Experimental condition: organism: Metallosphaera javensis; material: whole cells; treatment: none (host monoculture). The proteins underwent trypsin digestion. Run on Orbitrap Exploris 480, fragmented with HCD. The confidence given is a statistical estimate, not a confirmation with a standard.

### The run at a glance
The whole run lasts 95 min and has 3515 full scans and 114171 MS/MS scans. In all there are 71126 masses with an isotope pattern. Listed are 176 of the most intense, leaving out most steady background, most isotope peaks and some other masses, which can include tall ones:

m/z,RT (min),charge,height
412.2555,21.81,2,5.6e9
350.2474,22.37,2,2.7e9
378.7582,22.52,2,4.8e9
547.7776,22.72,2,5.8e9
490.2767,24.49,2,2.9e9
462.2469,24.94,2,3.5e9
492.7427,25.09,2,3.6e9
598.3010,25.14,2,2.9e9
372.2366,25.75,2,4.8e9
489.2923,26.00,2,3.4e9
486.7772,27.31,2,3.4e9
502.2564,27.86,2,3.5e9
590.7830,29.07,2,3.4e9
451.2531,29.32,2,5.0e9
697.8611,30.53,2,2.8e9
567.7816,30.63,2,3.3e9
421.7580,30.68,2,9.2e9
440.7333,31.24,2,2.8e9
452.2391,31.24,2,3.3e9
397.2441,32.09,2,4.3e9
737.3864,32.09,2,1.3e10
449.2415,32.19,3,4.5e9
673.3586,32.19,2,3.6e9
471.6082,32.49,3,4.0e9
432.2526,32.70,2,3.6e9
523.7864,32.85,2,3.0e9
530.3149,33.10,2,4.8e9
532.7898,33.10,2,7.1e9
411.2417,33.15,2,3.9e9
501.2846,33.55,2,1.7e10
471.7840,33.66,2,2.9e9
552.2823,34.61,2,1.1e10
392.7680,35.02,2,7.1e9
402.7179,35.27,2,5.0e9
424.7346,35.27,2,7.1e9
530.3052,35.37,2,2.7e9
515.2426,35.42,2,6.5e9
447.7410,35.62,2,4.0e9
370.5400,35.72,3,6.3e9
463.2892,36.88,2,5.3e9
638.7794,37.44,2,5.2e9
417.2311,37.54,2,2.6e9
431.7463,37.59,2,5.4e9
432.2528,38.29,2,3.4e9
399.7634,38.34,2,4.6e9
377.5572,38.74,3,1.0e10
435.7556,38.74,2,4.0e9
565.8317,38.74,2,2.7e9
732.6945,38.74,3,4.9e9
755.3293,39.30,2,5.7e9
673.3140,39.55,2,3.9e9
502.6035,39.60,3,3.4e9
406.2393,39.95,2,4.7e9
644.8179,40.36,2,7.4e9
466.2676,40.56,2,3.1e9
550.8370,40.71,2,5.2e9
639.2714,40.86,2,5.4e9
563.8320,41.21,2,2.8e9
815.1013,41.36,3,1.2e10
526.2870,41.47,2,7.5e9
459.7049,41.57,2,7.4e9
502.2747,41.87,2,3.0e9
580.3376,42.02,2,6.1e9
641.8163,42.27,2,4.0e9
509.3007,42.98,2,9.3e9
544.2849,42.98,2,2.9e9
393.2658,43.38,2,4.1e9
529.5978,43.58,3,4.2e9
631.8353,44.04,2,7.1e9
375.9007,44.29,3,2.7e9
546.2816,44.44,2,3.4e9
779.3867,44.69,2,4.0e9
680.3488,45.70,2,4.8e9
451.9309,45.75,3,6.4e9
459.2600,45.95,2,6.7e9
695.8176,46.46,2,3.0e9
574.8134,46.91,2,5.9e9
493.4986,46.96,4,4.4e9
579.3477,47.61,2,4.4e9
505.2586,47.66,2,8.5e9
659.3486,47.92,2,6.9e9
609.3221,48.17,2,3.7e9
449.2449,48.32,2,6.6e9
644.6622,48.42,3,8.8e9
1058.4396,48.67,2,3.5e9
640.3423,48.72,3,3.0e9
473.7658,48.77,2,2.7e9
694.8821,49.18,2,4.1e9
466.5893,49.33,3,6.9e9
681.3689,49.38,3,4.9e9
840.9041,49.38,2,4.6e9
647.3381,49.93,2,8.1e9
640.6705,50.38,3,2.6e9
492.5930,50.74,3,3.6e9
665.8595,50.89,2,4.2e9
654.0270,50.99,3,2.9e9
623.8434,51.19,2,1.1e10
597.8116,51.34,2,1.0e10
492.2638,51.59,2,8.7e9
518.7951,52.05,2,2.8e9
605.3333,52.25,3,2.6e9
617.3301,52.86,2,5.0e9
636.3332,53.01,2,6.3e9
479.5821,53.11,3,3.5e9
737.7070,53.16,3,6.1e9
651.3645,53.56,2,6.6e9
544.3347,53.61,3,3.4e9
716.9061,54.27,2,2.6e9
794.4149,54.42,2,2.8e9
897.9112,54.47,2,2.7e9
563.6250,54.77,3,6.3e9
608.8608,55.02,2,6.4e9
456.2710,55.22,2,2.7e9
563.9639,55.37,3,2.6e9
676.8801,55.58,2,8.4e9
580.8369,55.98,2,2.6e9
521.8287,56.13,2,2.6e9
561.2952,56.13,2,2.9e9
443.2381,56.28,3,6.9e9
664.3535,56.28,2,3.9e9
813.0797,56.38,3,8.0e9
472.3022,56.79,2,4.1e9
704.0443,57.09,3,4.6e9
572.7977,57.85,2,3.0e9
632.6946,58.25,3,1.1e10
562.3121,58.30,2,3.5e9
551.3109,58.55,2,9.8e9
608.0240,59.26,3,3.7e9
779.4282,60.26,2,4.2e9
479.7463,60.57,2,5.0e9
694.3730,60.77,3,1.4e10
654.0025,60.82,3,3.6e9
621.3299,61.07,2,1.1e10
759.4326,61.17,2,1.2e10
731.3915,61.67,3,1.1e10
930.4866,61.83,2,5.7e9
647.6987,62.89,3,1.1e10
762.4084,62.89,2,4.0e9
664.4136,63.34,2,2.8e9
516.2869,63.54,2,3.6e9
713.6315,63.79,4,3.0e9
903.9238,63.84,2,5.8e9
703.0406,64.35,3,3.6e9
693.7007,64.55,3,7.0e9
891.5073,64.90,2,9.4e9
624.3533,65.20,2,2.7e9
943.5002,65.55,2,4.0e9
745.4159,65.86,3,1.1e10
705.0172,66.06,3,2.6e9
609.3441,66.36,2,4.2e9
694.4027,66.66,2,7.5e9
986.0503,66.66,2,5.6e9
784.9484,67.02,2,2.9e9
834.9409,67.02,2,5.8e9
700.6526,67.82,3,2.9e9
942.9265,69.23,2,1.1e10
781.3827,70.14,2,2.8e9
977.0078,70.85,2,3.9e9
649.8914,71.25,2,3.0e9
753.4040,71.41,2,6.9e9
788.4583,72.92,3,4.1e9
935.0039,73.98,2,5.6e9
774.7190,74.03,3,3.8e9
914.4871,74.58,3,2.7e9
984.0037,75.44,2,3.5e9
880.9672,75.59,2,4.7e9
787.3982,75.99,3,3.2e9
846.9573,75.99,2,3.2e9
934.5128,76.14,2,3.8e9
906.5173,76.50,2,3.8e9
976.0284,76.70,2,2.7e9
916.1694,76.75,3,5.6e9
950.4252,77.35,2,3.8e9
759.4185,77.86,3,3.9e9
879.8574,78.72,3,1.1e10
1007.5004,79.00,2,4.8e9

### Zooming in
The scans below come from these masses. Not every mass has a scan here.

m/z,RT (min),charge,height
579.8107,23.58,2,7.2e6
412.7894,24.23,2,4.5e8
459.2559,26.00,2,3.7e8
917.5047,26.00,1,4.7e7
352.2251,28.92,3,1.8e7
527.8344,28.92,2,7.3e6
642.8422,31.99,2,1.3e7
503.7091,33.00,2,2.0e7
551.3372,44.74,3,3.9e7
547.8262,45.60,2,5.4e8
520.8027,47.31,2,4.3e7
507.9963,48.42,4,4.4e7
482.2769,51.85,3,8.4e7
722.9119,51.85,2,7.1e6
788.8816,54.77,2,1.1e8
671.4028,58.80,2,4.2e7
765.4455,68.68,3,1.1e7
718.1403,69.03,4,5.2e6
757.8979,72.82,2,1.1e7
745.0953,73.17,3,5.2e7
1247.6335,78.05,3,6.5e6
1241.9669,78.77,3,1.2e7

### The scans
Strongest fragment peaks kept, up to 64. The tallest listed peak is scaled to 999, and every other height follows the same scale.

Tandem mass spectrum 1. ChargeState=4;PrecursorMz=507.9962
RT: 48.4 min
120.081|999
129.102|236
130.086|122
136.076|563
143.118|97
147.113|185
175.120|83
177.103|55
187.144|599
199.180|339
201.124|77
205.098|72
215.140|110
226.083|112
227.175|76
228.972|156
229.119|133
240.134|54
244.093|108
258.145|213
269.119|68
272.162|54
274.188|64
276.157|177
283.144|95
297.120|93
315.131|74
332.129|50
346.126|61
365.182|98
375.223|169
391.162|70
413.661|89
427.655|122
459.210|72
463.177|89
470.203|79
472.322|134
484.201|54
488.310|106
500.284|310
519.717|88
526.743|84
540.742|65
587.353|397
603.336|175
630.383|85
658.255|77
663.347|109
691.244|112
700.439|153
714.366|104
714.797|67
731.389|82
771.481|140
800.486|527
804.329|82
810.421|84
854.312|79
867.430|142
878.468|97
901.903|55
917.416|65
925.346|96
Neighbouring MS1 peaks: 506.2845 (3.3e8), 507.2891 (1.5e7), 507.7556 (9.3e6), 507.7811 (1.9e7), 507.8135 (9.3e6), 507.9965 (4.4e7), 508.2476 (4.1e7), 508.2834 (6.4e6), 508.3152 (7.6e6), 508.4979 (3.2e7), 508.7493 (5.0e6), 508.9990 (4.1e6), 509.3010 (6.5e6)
Peaks accounted for:
y1: 147.113
y2: 276.157
y3: 375.223
y4: 488.310
y5: 603.336
y6: 731.389
y7: 878.468
y15^2+: 901.903
b2: 227.175
b8: 917.416
b8^2+: 459.210
b9^2+: 540.742
y1-18: 129.102
y1-17: 130.086
y2-18: 258.145
y6-17: 714.366
a2: 199.180
internal FQD: 391.162
immonium F: 120.081
immonium Y: 136.076
Rank 1: LLGDEHDHYAFQDLVEK (high)

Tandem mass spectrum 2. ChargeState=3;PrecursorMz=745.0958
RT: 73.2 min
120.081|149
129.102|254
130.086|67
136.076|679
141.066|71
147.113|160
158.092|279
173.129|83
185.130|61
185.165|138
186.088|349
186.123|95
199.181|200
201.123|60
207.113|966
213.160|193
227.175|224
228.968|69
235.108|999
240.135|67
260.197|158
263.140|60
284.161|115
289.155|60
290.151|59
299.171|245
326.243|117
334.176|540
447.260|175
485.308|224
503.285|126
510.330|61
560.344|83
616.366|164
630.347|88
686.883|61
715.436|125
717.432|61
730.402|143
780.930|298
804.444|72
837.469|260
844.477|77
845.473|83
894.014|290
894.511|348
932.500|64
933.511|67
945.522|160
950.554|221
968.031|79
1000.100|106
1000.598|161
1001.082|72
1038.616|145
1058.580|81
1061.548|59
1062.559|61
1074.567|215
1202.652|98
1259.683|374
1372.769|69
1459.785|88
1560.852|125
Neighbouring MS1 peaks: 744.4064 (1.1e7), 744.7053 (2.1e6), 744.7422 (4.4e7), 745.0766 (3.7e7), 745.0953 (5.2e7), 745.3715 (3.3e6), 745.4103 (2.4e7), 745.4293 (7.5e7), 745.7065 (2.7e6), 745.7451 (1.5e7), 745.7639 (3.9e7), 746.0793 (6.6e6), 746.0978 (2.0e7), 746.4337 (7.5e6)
Peaks accounted for: none made
Rank 1: none found

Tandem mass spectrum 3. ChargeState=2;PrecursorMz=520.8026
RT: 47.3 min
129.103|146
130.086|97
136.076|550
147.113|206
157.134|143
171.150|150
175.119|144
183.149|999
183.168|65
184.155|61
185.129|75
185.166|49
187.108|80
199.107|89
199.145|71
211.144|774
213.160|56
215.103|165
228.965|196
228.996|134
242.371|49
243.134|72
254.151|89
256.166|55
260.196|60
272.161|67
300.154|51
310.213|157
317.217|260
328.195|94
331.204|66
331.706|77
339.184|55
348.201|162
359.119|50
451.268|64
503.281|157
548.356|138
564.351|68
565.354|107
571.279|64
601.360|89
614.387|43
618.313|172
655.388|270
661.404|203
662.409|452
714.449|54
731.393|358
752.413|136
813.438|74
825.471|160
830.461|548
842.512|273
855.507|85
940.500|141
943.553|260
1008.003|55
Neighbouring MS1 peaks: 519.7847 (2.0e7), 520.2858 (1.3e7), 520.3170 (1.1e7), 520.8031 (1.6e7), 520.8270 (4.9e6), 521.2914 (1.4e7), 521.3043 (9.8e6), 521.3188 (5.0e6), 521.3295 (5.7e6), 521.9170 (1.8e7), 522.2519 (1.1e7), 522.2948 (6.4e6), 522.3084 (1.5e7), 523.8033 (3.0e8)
Peaks accounted for:
y1: 147.113
y2: 260.196
y3: 317.217
y5: 503.281
y6: 618.313
y7: 731.393
y8: 830.461
y9: 943.553
b2: 211.144
b3: 310.213
y1-18: 129.103
y1-17: 130.086
y8-17: 813.438
a2: 183.149
internal LV-28: 185.166
internal LV: 213.160
internal LDA: 300.154
internal DADG: 359.119
Rank 1: PLVLDADGLK (high)

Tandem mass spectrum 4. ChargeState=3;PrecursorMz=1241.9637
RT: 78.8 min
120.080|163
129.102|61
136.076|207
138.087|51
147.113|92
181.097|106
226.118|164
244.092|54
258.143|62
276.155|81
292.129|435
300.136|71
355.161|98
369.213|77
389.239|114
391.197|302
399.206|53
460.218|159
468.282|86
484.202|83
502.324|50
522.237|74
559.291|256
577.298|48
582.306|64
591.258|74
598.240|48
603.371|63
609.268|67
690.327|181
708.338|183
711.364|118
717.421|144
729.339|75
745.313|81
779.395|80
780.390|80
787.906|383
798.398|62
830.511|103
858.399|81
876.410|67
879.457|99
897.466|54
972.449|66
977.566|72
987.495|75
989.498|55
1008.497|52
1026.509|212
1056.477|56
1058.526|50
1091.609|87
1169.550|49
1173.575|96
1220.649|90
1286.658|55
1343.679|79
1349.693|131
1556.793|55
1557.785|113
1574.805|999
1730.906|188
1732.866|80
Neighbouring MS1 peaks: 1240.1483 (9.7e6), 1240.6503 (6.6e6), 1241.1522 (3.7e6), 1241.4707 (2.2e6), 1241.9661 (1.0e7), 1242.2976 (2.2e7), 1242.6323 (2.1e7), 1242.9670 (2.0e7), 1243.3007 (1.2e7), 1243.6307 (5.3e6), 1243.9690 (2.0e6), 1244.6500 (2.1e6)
Peaks accounted for:
y1: 147.113
y2: 276.155
y3: 389.239
y4: 502.324
y5: 603.371
y8: 977.566
y9: 1091.609
y10: 1220.649
y11: 1349.693
y13: 1574.805
y13^2+: 787.906
y15: 1730.906
b2: 292.129
b3: 391.197
b4: 522.237
b5: 609.268
b6: 708.338
y1-18: 129.102
y2-18: 258.143
y13-18: 1556.793
y13-17: 1557.785
y13-17^2+: 779.395
b5-18: 591.258
b6-18: 690.327
b9-18: 987.495
b10-18: 1058.526
internal PQ: 226.118
internal NE: 244.092
internal PQE: 355.161
internal PTVA: 369.213
internal PTVAV: 468.282
internal PQEE: 484.202
internal PQEENF: 745.313
immonium F: 120.080
immonium Y: 136.076
Rank 1: YQVMSVPTVAVNESVEFIGVPQEENFLNTLLEK (high)

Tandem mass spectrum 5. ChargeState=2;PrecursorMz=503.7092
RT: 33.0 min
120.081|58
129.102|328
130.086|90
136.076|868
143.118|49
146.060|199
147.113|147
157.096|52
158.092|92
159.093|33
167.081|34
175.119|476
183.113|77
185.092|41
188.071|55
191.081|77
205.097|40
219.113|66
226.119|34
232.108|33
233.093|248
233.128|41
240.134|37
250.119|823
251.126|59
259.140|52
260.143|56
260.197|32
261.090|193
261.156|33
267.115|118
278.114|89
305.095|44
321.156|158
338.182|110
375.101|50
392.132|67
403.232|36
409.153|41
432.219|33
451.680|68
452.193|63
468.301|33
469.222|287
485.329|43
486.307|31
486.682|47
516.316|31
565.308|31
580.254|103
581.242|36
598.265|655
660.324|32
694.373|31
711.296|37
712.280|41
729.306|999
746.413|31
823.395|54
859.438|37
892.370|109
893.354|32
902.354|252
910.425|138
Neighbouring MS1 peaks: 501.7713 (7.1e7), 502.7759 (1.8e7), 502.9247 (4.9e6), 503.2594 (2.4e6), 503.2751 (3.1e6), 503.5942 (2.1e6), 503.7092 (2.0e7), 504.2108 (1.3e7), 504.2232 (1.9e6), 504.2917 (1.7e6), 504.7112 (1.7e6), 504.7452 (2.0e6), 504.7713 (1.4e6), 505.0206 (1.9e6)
Peaks accounted for:
y1: 175.119
y2: 338.182
y3: 469.222
y4: 598.265
y5: 729.306
y6: 892.370
b2: 278.114
b3: 409.153
y1-17: 158.092
y2-17: 321.156
y3-17: 452.193
y4-18: 580.254
y4-17: 581.242
y5-18: 711.296
y5-17: 712.280
b2-17: 261.090
b3-17: 392.132
a2: 250.119
immonium Y: 136.076
Rank 1: NYMEMYR (high)

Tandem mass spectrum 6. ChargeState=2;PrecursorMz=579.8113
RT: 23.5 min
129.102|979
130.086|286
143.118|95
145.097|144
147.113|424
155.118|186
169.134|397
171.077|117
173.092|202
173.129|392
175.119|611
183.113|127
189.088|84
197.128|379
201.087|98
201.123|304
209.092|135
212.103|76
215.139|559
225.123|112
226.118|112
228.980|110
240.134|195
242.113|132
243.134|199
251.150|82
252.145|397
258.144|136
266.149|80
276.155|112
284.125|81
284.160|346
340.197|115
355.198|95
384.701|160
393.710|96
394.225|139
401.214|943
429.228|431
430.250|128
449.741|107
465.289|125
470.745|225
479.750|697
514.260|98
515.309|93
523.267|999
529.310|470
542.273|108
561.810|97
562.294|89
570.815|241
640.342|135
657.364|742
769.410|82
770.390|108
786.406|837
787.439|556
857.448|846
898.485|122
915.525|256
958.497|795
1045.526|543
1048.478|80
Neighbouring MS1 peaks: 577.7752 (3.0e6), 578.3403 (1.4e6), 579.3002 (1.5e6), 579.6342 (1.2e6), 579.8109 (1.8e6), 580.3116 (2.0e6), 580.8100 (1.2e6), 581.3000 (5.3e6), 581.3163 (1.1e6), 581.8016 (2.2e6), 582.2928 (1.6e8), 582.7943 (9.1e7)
Peaks accounted for:
y1: 175.119
y3: 401.214
y4: 529.310
y5: 657.364
y6: 786.406
y6^2+: 393.710
y7: 857.448
y7^2+: 429.228
y8: 958.497
y8^2+: 479.750
y9: 1045.526
y9^2+: 523.267
b2: 201.123
y5-17: 640.342
y6-18^2+: 384.701
y8-18^2+: 470.745
y9-18^2+: 514.260
b2-18: 183.113
b3-18: 284.160
b4-18: 355.198
a2: 173.129
internal TA-28: 145.097
internal ST-18: 171.077
internal TA: 173.092
internal ST: 189.088
internal AE: 201.087
Rank 1: LSTAEQKPER (high)

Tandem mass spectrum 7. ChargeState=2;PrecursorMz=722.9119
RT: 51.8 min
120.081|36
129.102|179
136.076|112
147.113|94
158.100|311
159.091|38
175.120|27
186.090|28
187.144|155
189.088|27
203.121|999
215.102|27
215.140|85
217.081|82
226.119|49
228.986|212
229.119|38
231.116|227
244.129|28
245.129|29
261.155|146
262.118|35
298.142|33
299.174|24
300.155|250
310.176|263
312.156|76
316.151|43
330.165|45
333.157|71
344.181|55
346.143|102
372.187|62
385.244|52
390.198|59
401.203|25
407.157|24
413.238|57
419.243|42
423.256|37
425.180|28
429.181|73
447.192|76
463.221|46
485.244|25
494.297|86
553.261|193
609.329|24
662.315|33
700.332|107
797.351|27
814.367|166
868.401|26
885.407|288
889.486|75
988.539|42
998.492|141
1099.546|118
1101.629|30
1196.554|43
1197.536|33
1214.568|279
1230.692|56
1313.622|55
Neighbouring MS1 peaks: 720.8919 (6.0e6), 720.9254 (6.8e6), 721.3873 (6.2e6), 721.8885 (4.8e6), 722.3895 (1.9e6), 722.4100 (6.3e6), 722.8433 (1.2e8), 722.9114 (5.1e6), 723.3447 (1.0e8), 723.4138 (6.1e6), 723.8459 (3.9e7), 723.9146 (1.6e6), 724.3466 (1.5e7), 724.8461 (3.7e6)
Peaks accounted for:
y1: 175.120
y3: 419.243
y7: 889.486
y8: 988.539
y9: 1101.629
y10: 1230.692
b2: 215.140
b3: 344.181
a2: 187.144
immonium F: 120.081
Rank 1: TIELVDNLKPFR (fairly high)

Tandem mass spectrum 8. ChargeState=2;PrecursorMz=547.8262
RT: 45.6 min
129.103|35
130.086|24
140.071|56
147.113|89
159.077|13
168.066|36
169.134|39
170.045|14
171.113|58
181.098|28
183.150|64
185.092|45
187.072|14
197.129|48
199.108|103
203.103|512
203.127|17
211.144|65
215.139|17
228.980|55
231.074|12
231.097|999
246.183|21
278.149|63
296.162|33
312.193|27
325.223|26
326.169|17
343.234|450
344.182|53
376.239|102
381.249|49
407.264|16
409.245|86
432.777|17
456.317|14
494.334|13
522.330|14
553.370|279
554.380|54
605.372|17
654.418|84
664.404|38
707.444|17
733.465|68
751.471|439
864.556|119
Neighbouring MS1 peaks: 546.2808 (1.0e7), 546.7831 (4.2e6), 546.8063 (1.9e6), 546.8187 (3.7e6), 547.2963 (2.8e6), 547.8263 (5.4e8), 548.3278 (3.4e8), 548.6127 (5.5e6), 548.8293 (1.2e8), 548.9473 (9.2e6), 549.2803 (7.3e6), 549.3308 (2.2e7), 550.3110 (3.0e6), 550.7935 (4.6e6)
Peaks accounted for:
y1: 147.113
y2: 246.183
y3: 343.234
y4: 456.317
y5: 553.370
y6: 654.418
y7: 751.471
y7^2+: 376.239
y8: 864.556
y8^2+: 432.777
b2: 231.097
b3: 344.182
y1-18: 129.103
y1-17: 130.086
y3-18: 325.223
y7-18: 733.465
b3-18: 326.169
a2: 203.103
internal PV-28: 169.134
internal PT-28: 171.113
internal PT-18: 181.098
internal LP-28: 183.150
internal PV: 197.129
internal PT: 199.108
internal LP: 211.144
internal PTP-18: 278.149
internal PTP: 296.162
internal LPT: 312.193
internal PIPV: 407.264
internal LPTP: 409.245
Rank 1: TELPTPIPVK (high)

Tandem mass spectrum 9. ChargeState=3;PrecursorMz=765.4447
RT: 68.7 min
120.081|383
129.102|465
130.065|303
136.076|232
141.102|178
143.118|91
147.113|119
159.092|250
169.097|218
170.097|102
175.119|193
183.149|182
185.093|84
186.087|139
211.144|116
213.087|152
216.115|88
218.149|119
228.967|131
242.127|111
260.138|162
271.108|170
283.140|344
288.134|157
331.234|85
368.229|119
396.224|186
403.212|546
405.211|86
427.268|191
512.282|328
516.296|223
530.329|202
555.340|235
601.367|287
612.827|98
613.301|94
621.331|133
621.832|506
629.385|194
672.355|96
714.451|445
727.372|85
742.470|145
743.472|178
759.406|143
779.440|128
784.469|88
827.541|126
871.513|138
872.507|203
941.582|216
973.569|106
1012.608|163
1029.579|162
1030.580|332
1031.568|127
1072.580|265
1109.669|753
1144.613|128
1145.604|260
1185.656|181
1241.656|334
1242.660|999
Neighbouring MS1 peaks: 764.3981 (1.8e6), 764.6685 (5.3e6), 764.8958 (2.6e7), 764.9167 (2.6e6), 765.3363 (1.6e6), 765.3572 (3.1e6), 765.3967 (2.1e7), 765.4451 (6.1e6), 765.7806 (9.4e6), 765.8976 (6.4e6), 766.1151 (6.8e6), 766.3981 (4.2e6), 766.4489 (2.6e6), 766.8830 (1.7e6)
Peaks accounted for:
y1: 147.113
y2: 218.149
y3: 331.234
y5: 530.329
y6: 601.367
y7: 714.451
y8: 827.541
y9: 941.582
y10: 1012.608
y11: 1109.669
y11^2+: 555.340
b2: 186.087
b4: 427.268
b7: 784.469
b8: 871.513
b11: 1072.580
b12: 1185.656
y1-18: 129.102
b21-17^2+: 1030.580
internal PAN: 283.140
internal LPAN: 396.224
internal IFSG: 405.211
immonium F: 120.081
Rank 1: GQKLPIFSGSGLPANILAAQIAK (high)

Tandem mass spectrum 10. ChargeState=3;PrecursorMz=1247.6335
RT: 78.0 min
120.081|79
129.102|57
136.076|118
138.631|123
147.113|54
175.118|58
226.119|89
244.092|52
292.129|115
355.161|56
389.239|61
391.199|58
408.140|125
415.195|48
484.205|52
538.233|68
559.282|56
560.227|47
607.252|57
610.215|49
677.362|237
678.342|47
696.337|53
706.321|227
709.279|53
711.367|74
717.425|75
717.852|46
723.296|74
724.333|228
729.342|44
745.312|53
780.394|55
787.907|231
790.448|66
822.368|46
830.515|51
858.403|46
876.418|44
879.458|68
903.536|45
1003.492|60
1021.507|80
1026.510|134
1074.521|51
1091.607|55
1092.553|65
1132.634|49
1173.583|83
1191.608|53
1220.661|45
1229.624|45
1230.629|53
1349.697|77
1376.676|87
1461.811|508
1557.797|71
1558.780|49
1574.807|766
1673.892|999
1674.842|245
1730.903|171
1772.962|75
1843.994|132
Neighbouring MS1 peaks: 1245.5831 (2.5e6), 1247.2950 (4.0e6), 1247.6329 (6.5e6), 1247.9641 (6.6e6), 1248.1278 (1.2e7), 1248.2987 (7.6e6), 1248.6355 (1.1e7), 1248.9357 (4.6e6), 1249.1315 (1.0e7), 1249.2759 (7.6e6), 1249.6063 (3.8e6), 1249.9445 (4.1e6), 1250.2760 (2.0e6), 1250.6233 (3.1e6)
Peaks accounted for:
y1: 147.113
y3: 389.239
y6: 717.425
y9: 1091.607
y10: 1220.661
y11: 1349.697
y13: 1574.807
y13^2+: 787.907
y14: 1673.892
y15: 1730.903
y16: 1843.994
b2: 292.129
b3: 391.199
b4: 538.233
b6: 724.333
b9: 1021.507
b10: 1092.553
b11: 1191.608
y1-18: 129.102
y13-17: 1557.797
b5-18: 607.252
b6-18: 706.321
b9-18: 1003.492
b10-18: 1074.521
b11-18: 1173.583
a6: 696.337
internal PQ: 226.119
internal NE: 244.092
internal PQE: 355.161
internal PQEE: 484.205
internal PQEENF: 745.312
immonium F: 120.081
immonium Y: 136.076
Rank 1: YQVM[+15.9949]SVPTVAVNESVEFIGVPQEENFLNTLLEK via the M+1 peak (high)

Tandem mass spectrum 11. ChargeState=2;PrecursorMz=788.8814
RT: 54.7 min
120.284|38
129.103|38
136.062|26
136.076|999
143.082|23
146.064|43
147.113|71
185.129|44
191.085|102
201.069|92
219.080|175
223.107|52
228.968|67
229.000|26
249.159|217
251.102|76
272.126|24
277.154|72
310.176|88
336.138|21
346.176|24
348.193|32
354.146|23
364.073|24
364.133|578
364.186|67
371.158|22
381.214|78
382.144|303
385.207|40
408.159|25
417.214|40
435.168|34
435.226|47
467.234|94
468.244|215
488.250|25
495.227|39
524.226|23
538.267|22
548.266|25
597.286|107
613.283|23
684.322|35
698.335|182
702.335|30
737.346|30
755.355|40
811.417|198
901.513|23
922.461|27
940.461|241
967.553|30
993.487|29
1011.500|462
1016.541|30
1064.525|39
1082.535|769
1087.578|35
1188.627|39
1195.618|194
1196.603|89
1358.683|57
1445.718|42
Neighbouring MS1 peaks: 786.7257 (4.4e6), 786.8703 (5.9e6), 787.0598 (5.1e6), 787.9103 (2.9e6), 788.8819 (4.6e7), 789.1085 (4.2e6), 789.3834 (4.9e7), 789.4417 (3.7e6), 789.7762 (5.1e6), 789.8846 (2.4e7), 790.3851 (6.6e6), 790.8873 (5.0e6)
Peaks accounted for:
y1: 147.113
y2: 310.176
y3: 381.214
y4: 468.244
y5: 597.286
y6: 698.335
y7: 811.417
y8: 940.461
y9: 1011.500
y10: 1082.535
y11: 1195.618
y12: 1358.683
y13: 1445.718
b2: 219.080
b3: 382.144
b4: 495.227
y1-18: 129.103
y3-17: 364.186
y9-18: 993.487
y10-18: 1064.525
b2-18: 201.069
b3-18: 364.133
a2: 191.085
a3: 354.146
a4: 467.234
internal AA: 143.082
internal IA: 185.129
internal SY-28: 223.107
internal YI-28: 249.159
internal SY: 251.102
internal AAE: 272.126
internal YI: 277.154
internal YIA: 348.193
internal IAAE: 385.207
internal SYIA: 435.226
immonium Y: 136.076
Rank 1: MSYIAAELTESAYK (high)

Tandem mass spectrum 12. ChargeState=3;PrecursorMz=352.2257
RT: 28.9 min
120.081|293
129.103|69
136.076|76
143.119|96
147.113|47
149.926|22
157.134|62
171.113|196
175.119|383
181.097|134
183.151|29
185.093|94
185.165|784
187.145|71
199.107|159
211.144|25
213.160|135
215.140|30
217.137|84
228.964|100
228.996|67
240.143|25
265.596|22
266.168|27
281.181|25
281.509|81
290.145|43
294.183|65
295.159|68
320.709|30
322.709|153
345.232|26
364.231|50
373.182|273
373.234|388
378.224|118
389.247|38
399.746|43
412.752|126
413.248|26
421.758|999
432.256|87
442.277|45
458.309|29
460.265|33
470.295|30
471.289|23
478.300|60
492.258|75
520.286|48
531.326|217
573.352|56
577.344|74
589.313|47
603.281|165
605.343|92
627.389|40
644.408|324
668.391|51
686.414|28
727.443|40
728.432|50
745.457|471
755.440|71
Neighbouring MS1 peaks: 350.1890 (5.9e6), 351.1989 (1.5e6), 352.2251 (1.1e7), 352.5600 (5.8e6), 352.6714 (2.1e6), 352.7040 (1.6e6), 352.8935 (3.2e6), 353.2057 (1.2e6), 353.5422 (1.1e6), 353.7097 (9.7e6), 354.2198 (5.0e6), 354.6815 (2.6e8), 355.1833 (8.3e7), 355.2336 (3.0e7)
Peaks accounted for:
y1: 175.119
y2: 290.145
y3: 432.256
y4: 531.326
y4^2+: 266.168
y5: 644.408
y5^2+: 322.709
y6: 745.457
y6^2+: 373.234
y7^2+: 421.758
y7^3+: 281.509
y8^2+: 478.300
b2: 213.160
y5-17: 627.389
y6-18: 727.443
y6-17: 728.432
y6-18^2+: 364.231
y7-18^2+: 412.752
y7-17^2+: 413.248
a2: 185.165
internal PT-28: 171.113
internal PT-18: 181.097
internal LP-28: 183.151
internal TL-28: 187.145
internal PT: 199.107
internal LP: 211.144
internal TL: 215.140
internal LVK[+14.0157]D: 470.295
Rank 1: VLPTLVK[+14.0157]DR (fairly high)

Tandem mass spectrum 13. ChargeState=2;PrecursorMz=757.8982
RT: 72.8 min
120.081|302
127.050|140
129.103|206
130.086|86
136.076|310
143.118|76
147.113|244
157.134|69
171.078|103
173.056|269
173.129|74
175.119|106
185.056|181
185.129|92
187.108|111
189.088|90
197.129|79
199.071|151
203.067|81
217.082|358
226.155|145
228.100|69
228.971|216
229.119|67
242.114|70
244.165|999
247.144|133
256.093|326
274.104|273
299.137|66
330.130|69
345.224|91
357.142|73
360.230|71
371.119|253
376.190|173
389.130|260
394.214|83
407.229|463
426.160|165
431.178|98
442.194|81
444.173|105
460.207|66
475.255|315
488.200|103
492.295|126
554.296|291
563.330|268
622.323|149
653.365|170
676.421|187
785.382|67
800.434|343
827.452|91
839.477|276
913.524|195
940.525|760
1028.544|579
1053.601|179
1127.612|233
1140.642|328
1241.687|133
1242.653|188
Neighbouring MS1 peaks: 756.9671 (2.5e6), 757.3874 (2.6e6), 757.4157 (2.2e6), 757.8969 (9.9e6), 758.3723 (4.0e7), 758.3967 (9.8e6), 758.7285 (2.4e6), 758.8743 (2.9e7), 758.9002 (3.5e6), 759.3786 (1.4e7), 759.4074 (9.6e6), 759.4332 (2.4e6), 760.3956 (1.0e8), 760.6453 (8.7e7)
Peaks accounted for:
y3: 345.224
y4: 492.295
y5: 563.330
y7: 839.477
y8: 940.525
y9: 1053.601
y10: 1140.642
y11: 1241.687
b2: 203.067
b3: 274.104
b2-18: 185.056
b3-18: 256.093
b4-18: 357.142
b5-18: 444.173
immonium F: 120.081
immonium Y: 136.076
Rank 1: DSATSITYIAFGRI (high)

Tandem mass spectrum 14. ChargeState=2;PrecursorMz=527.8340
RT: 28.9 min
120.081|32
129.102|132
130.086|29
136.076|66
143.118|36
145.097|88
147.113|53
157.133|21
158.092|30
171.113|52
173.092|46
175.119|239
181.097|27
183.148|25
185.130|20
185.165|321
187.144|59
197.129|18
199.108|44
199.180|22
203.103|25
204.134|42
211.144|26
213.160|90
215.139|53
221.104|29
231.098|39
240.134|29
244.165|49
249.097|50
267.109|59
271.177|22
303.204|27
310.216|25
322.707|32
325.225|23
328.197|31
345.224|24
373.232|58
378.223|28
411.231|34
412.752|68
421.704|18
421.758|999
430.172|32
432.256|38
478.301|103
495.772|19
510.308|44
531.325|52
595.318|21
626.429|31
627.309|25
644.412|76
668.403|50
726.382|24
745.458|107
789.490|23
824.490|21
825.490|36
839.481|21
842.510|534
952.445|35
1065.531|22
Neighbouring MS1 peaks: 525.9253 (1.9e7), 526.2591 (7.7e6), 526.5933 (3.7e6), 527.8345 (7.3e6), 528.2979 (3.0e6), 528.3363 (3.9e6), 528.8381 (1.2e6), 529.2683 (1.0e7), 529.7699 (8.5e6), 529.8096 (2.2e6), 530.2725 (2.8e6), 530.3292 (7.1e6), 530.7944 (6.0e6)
The same neutral mass as scan 12, at another charge and at about the same time. The peaks in common include scan 12's y3, y4, y5, y5^2+, y6, y6^2+, y7^2+ and y8^2+.
Peaks accounted for:
y1: 175.119
y3: 432.256
y4: 531.325
y5: 644.412
y5^2+: 322.707
y6: 745.458
y6^2+: 373.232
y7: 842.510
y7^2+: 421.758
y8^2+: 478.301
b2: 213.160
b3: 310.216
y1-17: 158.092
y7-17: 825.490
y7-18^2+: 412.752
a2: 185.165
internal PT-28: 171.113
internal PT-18: 181.097
internal LP-28: 183.148
internal TL-28: 187.144
internal TL-18: 197.129
internal PT: 199.108
internal LP: 211.144
internal TL: 215.139
Rank 1: VLPTLVK[+14.0157]DR (low); or VLPTLVKD[+14.0157]R (very low)
Same sequence; the site is what is uncertain.

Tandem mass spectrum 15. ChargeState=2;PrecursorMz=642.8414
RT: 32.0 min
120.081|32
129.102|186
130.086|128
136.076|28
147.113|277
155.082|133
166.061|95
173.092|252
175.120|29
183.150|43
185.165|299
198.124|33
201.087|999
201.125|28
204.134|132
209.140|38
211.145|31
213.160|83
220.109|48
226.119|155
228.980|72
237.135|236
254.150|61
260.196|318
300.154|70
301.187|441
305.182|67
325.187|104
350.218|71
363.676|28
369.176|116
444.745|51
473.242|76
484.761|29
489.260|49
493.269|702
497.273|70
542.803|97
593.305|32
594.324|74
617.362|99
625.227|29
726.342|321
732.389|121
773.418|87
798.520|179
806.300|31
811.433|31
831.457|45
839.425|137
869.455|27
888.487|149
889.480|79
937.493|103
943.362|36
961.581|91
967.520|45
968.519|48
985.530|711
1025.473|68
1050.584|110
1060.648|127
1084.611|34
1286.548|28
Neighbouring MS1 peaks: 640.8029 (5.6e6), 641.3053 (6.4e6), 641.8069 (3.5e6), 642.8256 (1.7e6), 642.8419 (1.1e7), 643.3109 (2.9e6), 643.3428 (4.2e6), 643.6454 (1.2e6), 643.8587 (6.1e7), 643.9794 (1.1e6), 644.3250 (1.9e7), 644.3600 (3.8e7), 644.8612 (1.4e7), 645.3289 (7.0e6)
Peaks accounted for:
y1: 147.113
y2: 260.196
y5: 617.362
y6: 732.389
y7: 831.457
y8^2+: 444.745
y9: 985.530
y9^2+: 493.269
y10^2+: 542.803
b2: 201.087
b3: 300.154
y1-18: 129.102
y1-17: 130.086
y9-18: 967.520
y9-17^2+: 484.761
a2: 173.092
internal PG: 155.082
internal VPG: 254.150
internal PGVD: 369.176
internal PGVDK: 497.273
y9-18 isotope: 968.519
Rank 1: AEVPGVDKNDIK (high)

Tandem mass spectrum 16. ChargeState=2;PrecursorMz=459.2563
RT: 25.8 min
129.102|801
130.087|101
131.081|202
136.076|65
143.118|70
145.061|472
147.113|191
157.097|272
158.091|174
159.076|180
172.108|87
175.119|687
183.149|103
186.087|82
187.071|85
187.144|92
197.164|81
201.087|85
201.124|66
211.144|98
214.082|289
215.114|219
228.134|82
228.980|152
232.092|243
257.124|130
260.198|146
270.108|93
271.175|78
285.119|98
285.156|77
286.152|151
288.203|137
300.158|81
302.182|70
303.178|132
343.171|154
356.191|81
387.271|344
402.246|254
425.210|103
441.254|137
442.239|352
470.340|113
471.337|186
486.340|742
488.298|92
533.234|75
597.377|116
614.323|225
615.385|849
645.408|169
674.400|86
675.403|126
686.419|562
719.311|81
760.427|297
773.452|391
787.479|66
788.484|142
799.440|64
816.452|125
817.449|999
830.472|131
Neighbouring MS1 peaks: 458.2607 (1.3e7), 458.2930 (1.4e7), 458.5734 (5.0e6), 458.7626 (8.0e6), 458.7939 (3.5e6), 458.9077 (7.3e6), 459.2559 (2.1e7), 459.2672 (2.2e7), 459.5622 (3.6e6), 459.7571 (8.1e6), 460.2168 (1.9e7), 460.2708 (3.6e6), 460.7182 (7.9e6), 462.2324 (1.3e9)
Peaks accounted for:
y1: 175.119
y2: 288.203
y3: 387.271
y4: 486.340
y5: 615.385
y6: 686.419
y7: 773.452
y8: 830.472
b2: 145.061
b3: 232.092
y1-17: 158.091
y2-17: 271.175
y5-18: 597.377
b3-18: 214.082
b4-18: 285.119
internal SA-28: 131.081
internal SA: 159.076
internal AE: 201.087
internal AEV: 300.158
Rank 1: SGSAEVVLR (high)

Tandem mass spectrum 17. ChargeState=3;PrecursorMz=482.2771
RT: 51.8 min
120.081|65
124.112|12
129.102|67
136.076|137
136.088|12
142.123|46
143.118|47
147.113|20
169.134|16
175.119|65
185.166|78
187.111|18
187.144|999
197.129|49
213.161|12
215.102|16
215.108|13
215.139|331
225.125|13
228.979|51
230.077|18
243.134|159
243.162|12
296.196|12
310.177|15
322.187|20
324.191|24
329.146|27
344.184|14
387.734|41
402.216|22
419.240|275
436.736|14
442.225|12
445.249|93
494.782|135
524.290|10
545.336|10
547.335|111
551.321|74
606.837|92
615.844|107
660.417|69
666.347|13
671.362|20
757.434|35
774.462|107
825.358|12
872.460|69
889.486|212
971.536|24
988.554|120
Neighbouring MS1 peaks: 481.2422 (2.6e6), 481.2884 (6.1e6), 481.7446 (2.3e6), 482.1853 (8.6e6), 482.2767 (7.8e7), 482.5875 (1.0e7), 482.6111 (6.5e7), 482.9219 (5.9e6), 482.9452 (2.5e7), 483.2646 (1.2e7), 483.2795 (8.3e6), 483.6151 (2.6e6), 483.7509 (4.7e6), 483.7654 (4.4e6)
The same neutral mass as scan 7, at another charge and at about the same time. The peaks in common include scan 7's b2, b3, y1, y3, y7 and y8.
Peaks accounted for:
y1: 175.119
y2: 322.187
y3: 419.240
y4: 547.335
y5: 660.417
y6: 774.462
y6^2+: 387.734
y7: 889.486
y7^2+: 445.249
y8: 988.554
y8^2+: 494.782
y9^2+: 551.321
y10^2+: 615.844
b2: 215.139
b3: 344.184
b6: 671.362
y3-17: 402.216
y6-17: 757.434
y7-17: 872.460
y7-17^2+: 436.736
y8-17: 971.536
y10-18^2+: 606.837
b2-18: 197.129
a2: 187.144
internal LV-28: 185.166
internal LV: 213.161
internal VD: 215.102
internal IE-18: 225.125
internal DN: 230.077
internal IE: 243.134
internal VDN: 329.146
immonium F: 120.081
Rank 1: TIELVDNLKPFR (high)

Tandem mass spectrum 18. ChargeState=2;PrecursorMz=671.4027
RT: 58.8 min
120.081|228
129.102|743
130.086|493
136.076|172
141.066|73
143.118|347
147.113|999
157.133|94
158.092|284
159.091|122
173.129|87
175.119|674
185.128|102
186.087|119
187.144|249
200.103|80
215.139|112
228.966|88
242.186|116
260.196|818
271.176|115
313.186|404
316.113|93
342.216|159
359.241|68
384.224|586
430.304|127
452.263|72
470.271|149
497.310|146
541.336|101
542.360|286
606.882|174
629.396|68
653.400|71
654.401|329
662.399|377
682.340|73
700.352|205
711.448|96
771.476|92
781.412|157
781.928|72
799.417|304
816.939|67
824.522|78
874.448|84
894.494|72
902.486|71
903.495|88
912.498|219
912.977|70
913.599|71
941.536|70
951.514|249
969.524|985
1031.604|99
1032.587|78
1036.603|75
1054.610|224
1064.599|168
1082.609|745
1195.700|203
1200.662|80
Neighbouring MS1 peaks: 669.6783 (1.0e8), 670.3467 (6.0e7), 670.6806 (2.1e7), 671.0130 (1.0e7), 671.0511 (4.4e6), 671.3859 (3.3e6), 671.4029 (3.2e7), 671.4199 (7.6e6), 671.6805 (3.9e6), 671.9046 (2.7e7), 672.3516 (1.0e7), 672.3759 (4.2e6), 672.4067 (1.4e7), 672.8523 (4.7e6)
Peaks accounted for:
y1: 147.113
y2: 260.196
y4: 430.304
y8: 913.599
y10^2+: 542.360
y11^2+: 606.882
b3: 316.113
b6: 700.352
b7: 799.417
b8: 912.498
b9: 969.524
b10: 1082.609
b11: 1195.700
y1-18: 129.102
y1-17: 130.086
y2-18: 242.186
b6-18: 682.340
b7-18: 781.412
b8-18: 894.494
b9-18: 951.514
b10-18: 1064.599
a9: 941.536
a10: 1054.610
prec-18^2+: 662.399
Rank 1: EEGLK[+14.0157]EVLGILK (medium); or EEGLKE[+14.0157]VLGILK (very low)
Same sequence; the site is what is uncertain.

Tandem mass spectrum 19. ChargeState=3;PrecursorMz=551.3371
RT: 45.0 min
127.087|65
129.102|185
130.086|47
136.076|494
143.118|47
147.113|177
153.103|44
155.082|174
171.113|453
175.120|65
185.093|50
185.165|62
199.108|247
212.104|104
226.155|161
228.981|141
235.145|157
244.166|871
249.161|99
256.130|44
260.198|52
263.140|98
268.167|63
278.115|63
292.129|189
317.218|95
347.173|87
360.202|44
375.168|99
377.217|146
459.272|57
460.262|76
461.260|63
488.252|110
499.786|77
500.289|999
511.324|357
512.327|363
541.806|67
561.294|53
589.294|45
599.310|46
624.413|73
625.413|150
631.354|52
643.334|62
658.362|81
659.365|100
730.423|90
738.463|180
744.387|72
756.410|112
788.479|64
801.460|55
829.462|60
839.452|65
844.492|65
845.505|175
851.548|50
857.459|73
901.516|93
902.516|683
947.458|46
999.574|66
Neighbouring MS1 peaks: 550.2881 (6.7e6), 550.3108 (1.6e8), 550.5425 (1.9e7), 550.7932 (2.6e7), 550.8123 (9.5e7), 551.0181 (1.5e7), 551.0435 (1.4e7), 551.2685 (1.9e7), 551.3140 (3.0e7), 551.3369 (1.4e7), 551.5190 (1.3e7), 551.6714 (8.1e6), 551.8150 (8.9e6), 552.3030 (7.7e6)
Peaks accounted for:
y1: 175.120
y3: 360.202
y4: 459.272
y7: 730.423
y8: 801.460
b8: 738.463
b9: 851.548
b4-17^2+: 226.155
Rank 1: RVIVVGGGIAGTIVANR (fairly high)
Looks chimeric with: TPGGYLPGLPK [z=2] - y1 147.113, b2 199.108, y2 244.166, b3 256.130, y5 511.324, y6 624.413, y8 844.492, y9 901.516

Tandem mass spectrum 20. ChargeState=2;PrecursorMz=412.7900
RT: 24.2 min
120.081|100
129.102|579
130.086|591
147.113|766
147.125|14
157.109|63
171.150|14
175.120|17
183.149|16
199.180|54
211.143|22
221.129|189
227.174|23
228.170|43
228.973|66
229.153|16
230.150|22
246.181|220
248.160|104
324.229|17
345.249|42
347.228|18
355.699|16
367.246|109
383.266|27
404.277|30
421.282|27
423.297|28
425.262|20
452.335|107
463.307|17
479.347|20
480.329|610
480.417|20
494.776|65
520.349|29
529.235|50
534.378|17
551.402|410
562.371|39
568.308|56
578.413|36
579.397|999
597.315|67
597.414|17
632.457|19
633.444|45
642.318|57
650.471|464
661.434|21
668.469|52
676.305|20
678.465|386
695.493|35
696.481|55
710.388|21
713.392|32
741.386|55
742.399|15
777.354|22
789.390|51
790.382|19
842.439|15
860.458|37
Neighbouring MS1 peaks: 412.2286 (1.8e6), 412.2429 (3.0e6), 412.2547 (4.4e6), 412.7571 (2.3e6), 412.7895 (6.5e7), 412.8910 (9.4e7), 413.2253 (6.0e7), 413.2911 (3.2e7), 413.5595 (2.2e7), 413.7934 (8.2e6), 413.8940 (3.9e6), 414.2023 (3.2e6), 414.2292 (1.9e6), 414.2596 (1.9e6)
Peaks accounted for:
y1: 147.113
y2: 246.181
y3: 345.249
y6: 668.469
b3: 367.246
b4: 480.329
b5: 579.397
b6: 678.465
y1-18: 129.102
y1-17: 130.086
y2-18: 228.170
y2-17: 229.153
b4-17: 463.307
b5-17: 562.371
b6-17: 661.434
a4: 452.335
a5: 551.402
a6: 650.471
prec-17^2+: 404.277
internal PL-28: 183.149
internal LI-28: 199.180
internal PL: 211.143
internal LI: 227.174
internal PLI: 324.229
internal PLIV: 423.297
Rank 1: RPLIVVK (fairly high)

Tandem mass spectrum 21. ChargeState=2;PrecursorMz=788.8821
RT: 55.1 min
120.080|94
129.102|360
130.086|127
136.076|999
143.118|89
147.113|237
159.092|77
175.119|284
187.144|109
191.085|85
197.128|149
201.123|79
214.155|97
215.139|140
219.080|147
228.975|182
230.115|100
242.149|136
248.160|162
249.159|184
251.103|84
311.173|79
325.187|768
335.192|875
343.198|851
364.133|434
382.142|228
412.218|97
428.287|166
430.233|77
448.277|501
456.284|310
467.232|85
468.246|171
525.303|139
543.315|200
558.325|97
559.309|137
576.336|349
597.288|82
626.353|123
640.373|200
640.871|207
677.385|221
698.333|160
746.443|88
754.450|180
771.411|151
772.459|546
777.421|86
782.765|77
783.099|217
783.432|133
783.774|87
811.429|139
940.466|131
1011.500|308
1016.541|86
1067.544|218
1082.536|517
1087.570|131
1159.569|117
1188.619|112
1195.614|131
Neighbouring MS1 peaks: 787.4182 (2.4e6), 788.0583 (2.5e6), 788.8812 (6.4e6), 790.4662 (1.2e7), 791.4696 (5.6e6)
The same precursor as scan 11 and at about the same time. Shared peaks include that scan's y4, y5, y6, y7, y8, y9, y10 and y11.
Peaks accounted for:
y1: 147.113
y4: 468.246
y5: 597.288
y6: 698.333
y7: 811.429
y8: 940.466
y9: 1011.500
y10: 1082.536
y11: 1195.614
b2: 219.080
b3: 382.142
y1-18: 129.102
y1-17: 130.086
b3-18: 364.133
a2: 191.085
immonium Y: 136.076
Rank 1: MSYIAAELTESAYK (high)

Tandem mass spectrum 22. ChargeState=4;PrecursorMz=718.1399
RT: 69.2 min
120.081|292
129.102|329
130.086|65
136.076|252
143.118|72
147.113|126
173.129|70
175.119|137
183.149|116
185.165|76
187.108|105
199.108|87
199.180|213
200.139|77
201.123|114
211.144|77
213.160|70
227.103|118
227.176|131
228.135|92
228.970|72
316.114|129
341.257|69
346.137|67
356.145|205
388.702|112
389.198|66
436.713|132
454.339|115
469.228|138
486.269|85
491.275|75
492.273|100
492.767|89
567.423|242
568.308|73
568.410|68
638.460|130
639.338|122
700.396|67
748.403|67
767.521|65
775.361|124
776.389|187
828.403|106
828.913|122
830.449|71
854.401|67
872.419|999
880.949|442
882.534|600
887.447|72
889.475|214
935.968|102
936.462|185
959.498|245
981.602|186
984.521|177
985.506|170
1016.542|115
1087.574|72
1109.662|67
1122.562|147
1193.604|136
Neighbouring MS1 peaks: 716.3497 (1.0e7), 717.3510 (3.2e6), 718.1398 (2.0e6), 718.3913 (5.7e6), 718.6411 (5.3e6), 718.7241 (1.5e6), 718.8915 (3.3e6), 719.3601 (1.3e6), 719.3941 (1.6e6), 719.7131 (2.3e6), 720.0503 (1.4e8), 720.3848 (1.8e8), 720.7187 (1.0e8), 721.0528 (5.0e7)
Peaks accounted for:
y1: 147.113
y6: 775.361
y7: 872.419
y7^2+: 436.713
y8: 985.506
y9: 1122.562
y10: 1193.604
y15^2+: 880.949
b3: 341.257
b4: 454.339
b5: 567.423
b6: 638.460
b8: 882.534
b9: 981.602
b10: 1109.662
y1-18: 129.102
y1-17: 130.086
y7-18: 854.401
y16-18^2+: 935.968
y16-17^2+: 936.462
internal LP-28: 183.149
internal LV-28: 185.165
internal PE-28: 199.108
internal LI-28: 199.180
internal VQ-28: 200.139
internal LP: 211.144
internal LV: 213.160
internal PE: 227.103
internal LI: 227.176
internal VQ: 228.135
internal AED: 316.114
internal PEE: 356.145
internal PEEI: 469.228
internal PEEIVA: 639.338
Rank 1: KLVLIAEDVQPEEIVAHLPPLC[+57.0215]EEK (high)

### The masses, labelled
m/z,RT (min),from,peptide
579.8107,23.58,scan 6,LSTAEQKPER
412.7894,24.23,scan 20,RPLIVVK
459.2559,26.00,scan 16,SGSAEVVLR
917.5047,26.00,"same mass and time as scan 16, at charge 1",SGSAEVVLR
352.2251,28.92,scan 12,VLPTLVK[+14.0157]DR
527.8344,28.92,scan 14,VLPTLVK[+14.0157]DR (site uncertain)
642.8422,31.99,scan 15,AEVPGVDKNDIK
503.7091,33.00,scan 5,NYMEMYR
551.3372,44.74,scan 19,RVIVVGGGIAGTIVANR
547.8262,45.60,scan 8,TELPTPIPVK
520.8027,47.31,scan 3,PLVLDADGLK
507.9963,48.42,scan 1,LLGDEHDHYAFQDLVEK
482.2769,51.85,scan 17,TIELVDNLKPFR
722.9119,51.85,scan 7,TIELVDNLKPFR
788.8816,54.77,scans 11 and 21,MSYIAAELTESAYK
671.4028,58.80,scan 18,EEGLK[+14.0157]EVLGILK (site uncertain)
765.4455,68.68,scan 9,GQKLPIFSGSGLPANILAAQIAK
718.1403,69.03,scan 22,KLVLIAEDVQPEEIVAHLPPLC[+57.0215]EEK
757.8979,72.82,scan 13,DSATSITYIAFGRI
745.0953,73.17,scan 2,unlabelled
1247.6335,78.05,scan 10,YQVM[+15.9949]SVPTVAVNESVEFIGVPQEENFLNTLLEK via the M+1 peak
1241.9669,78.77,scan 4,YQVMSVPTVAVNESVEFIGVPQEENFLNTLLEK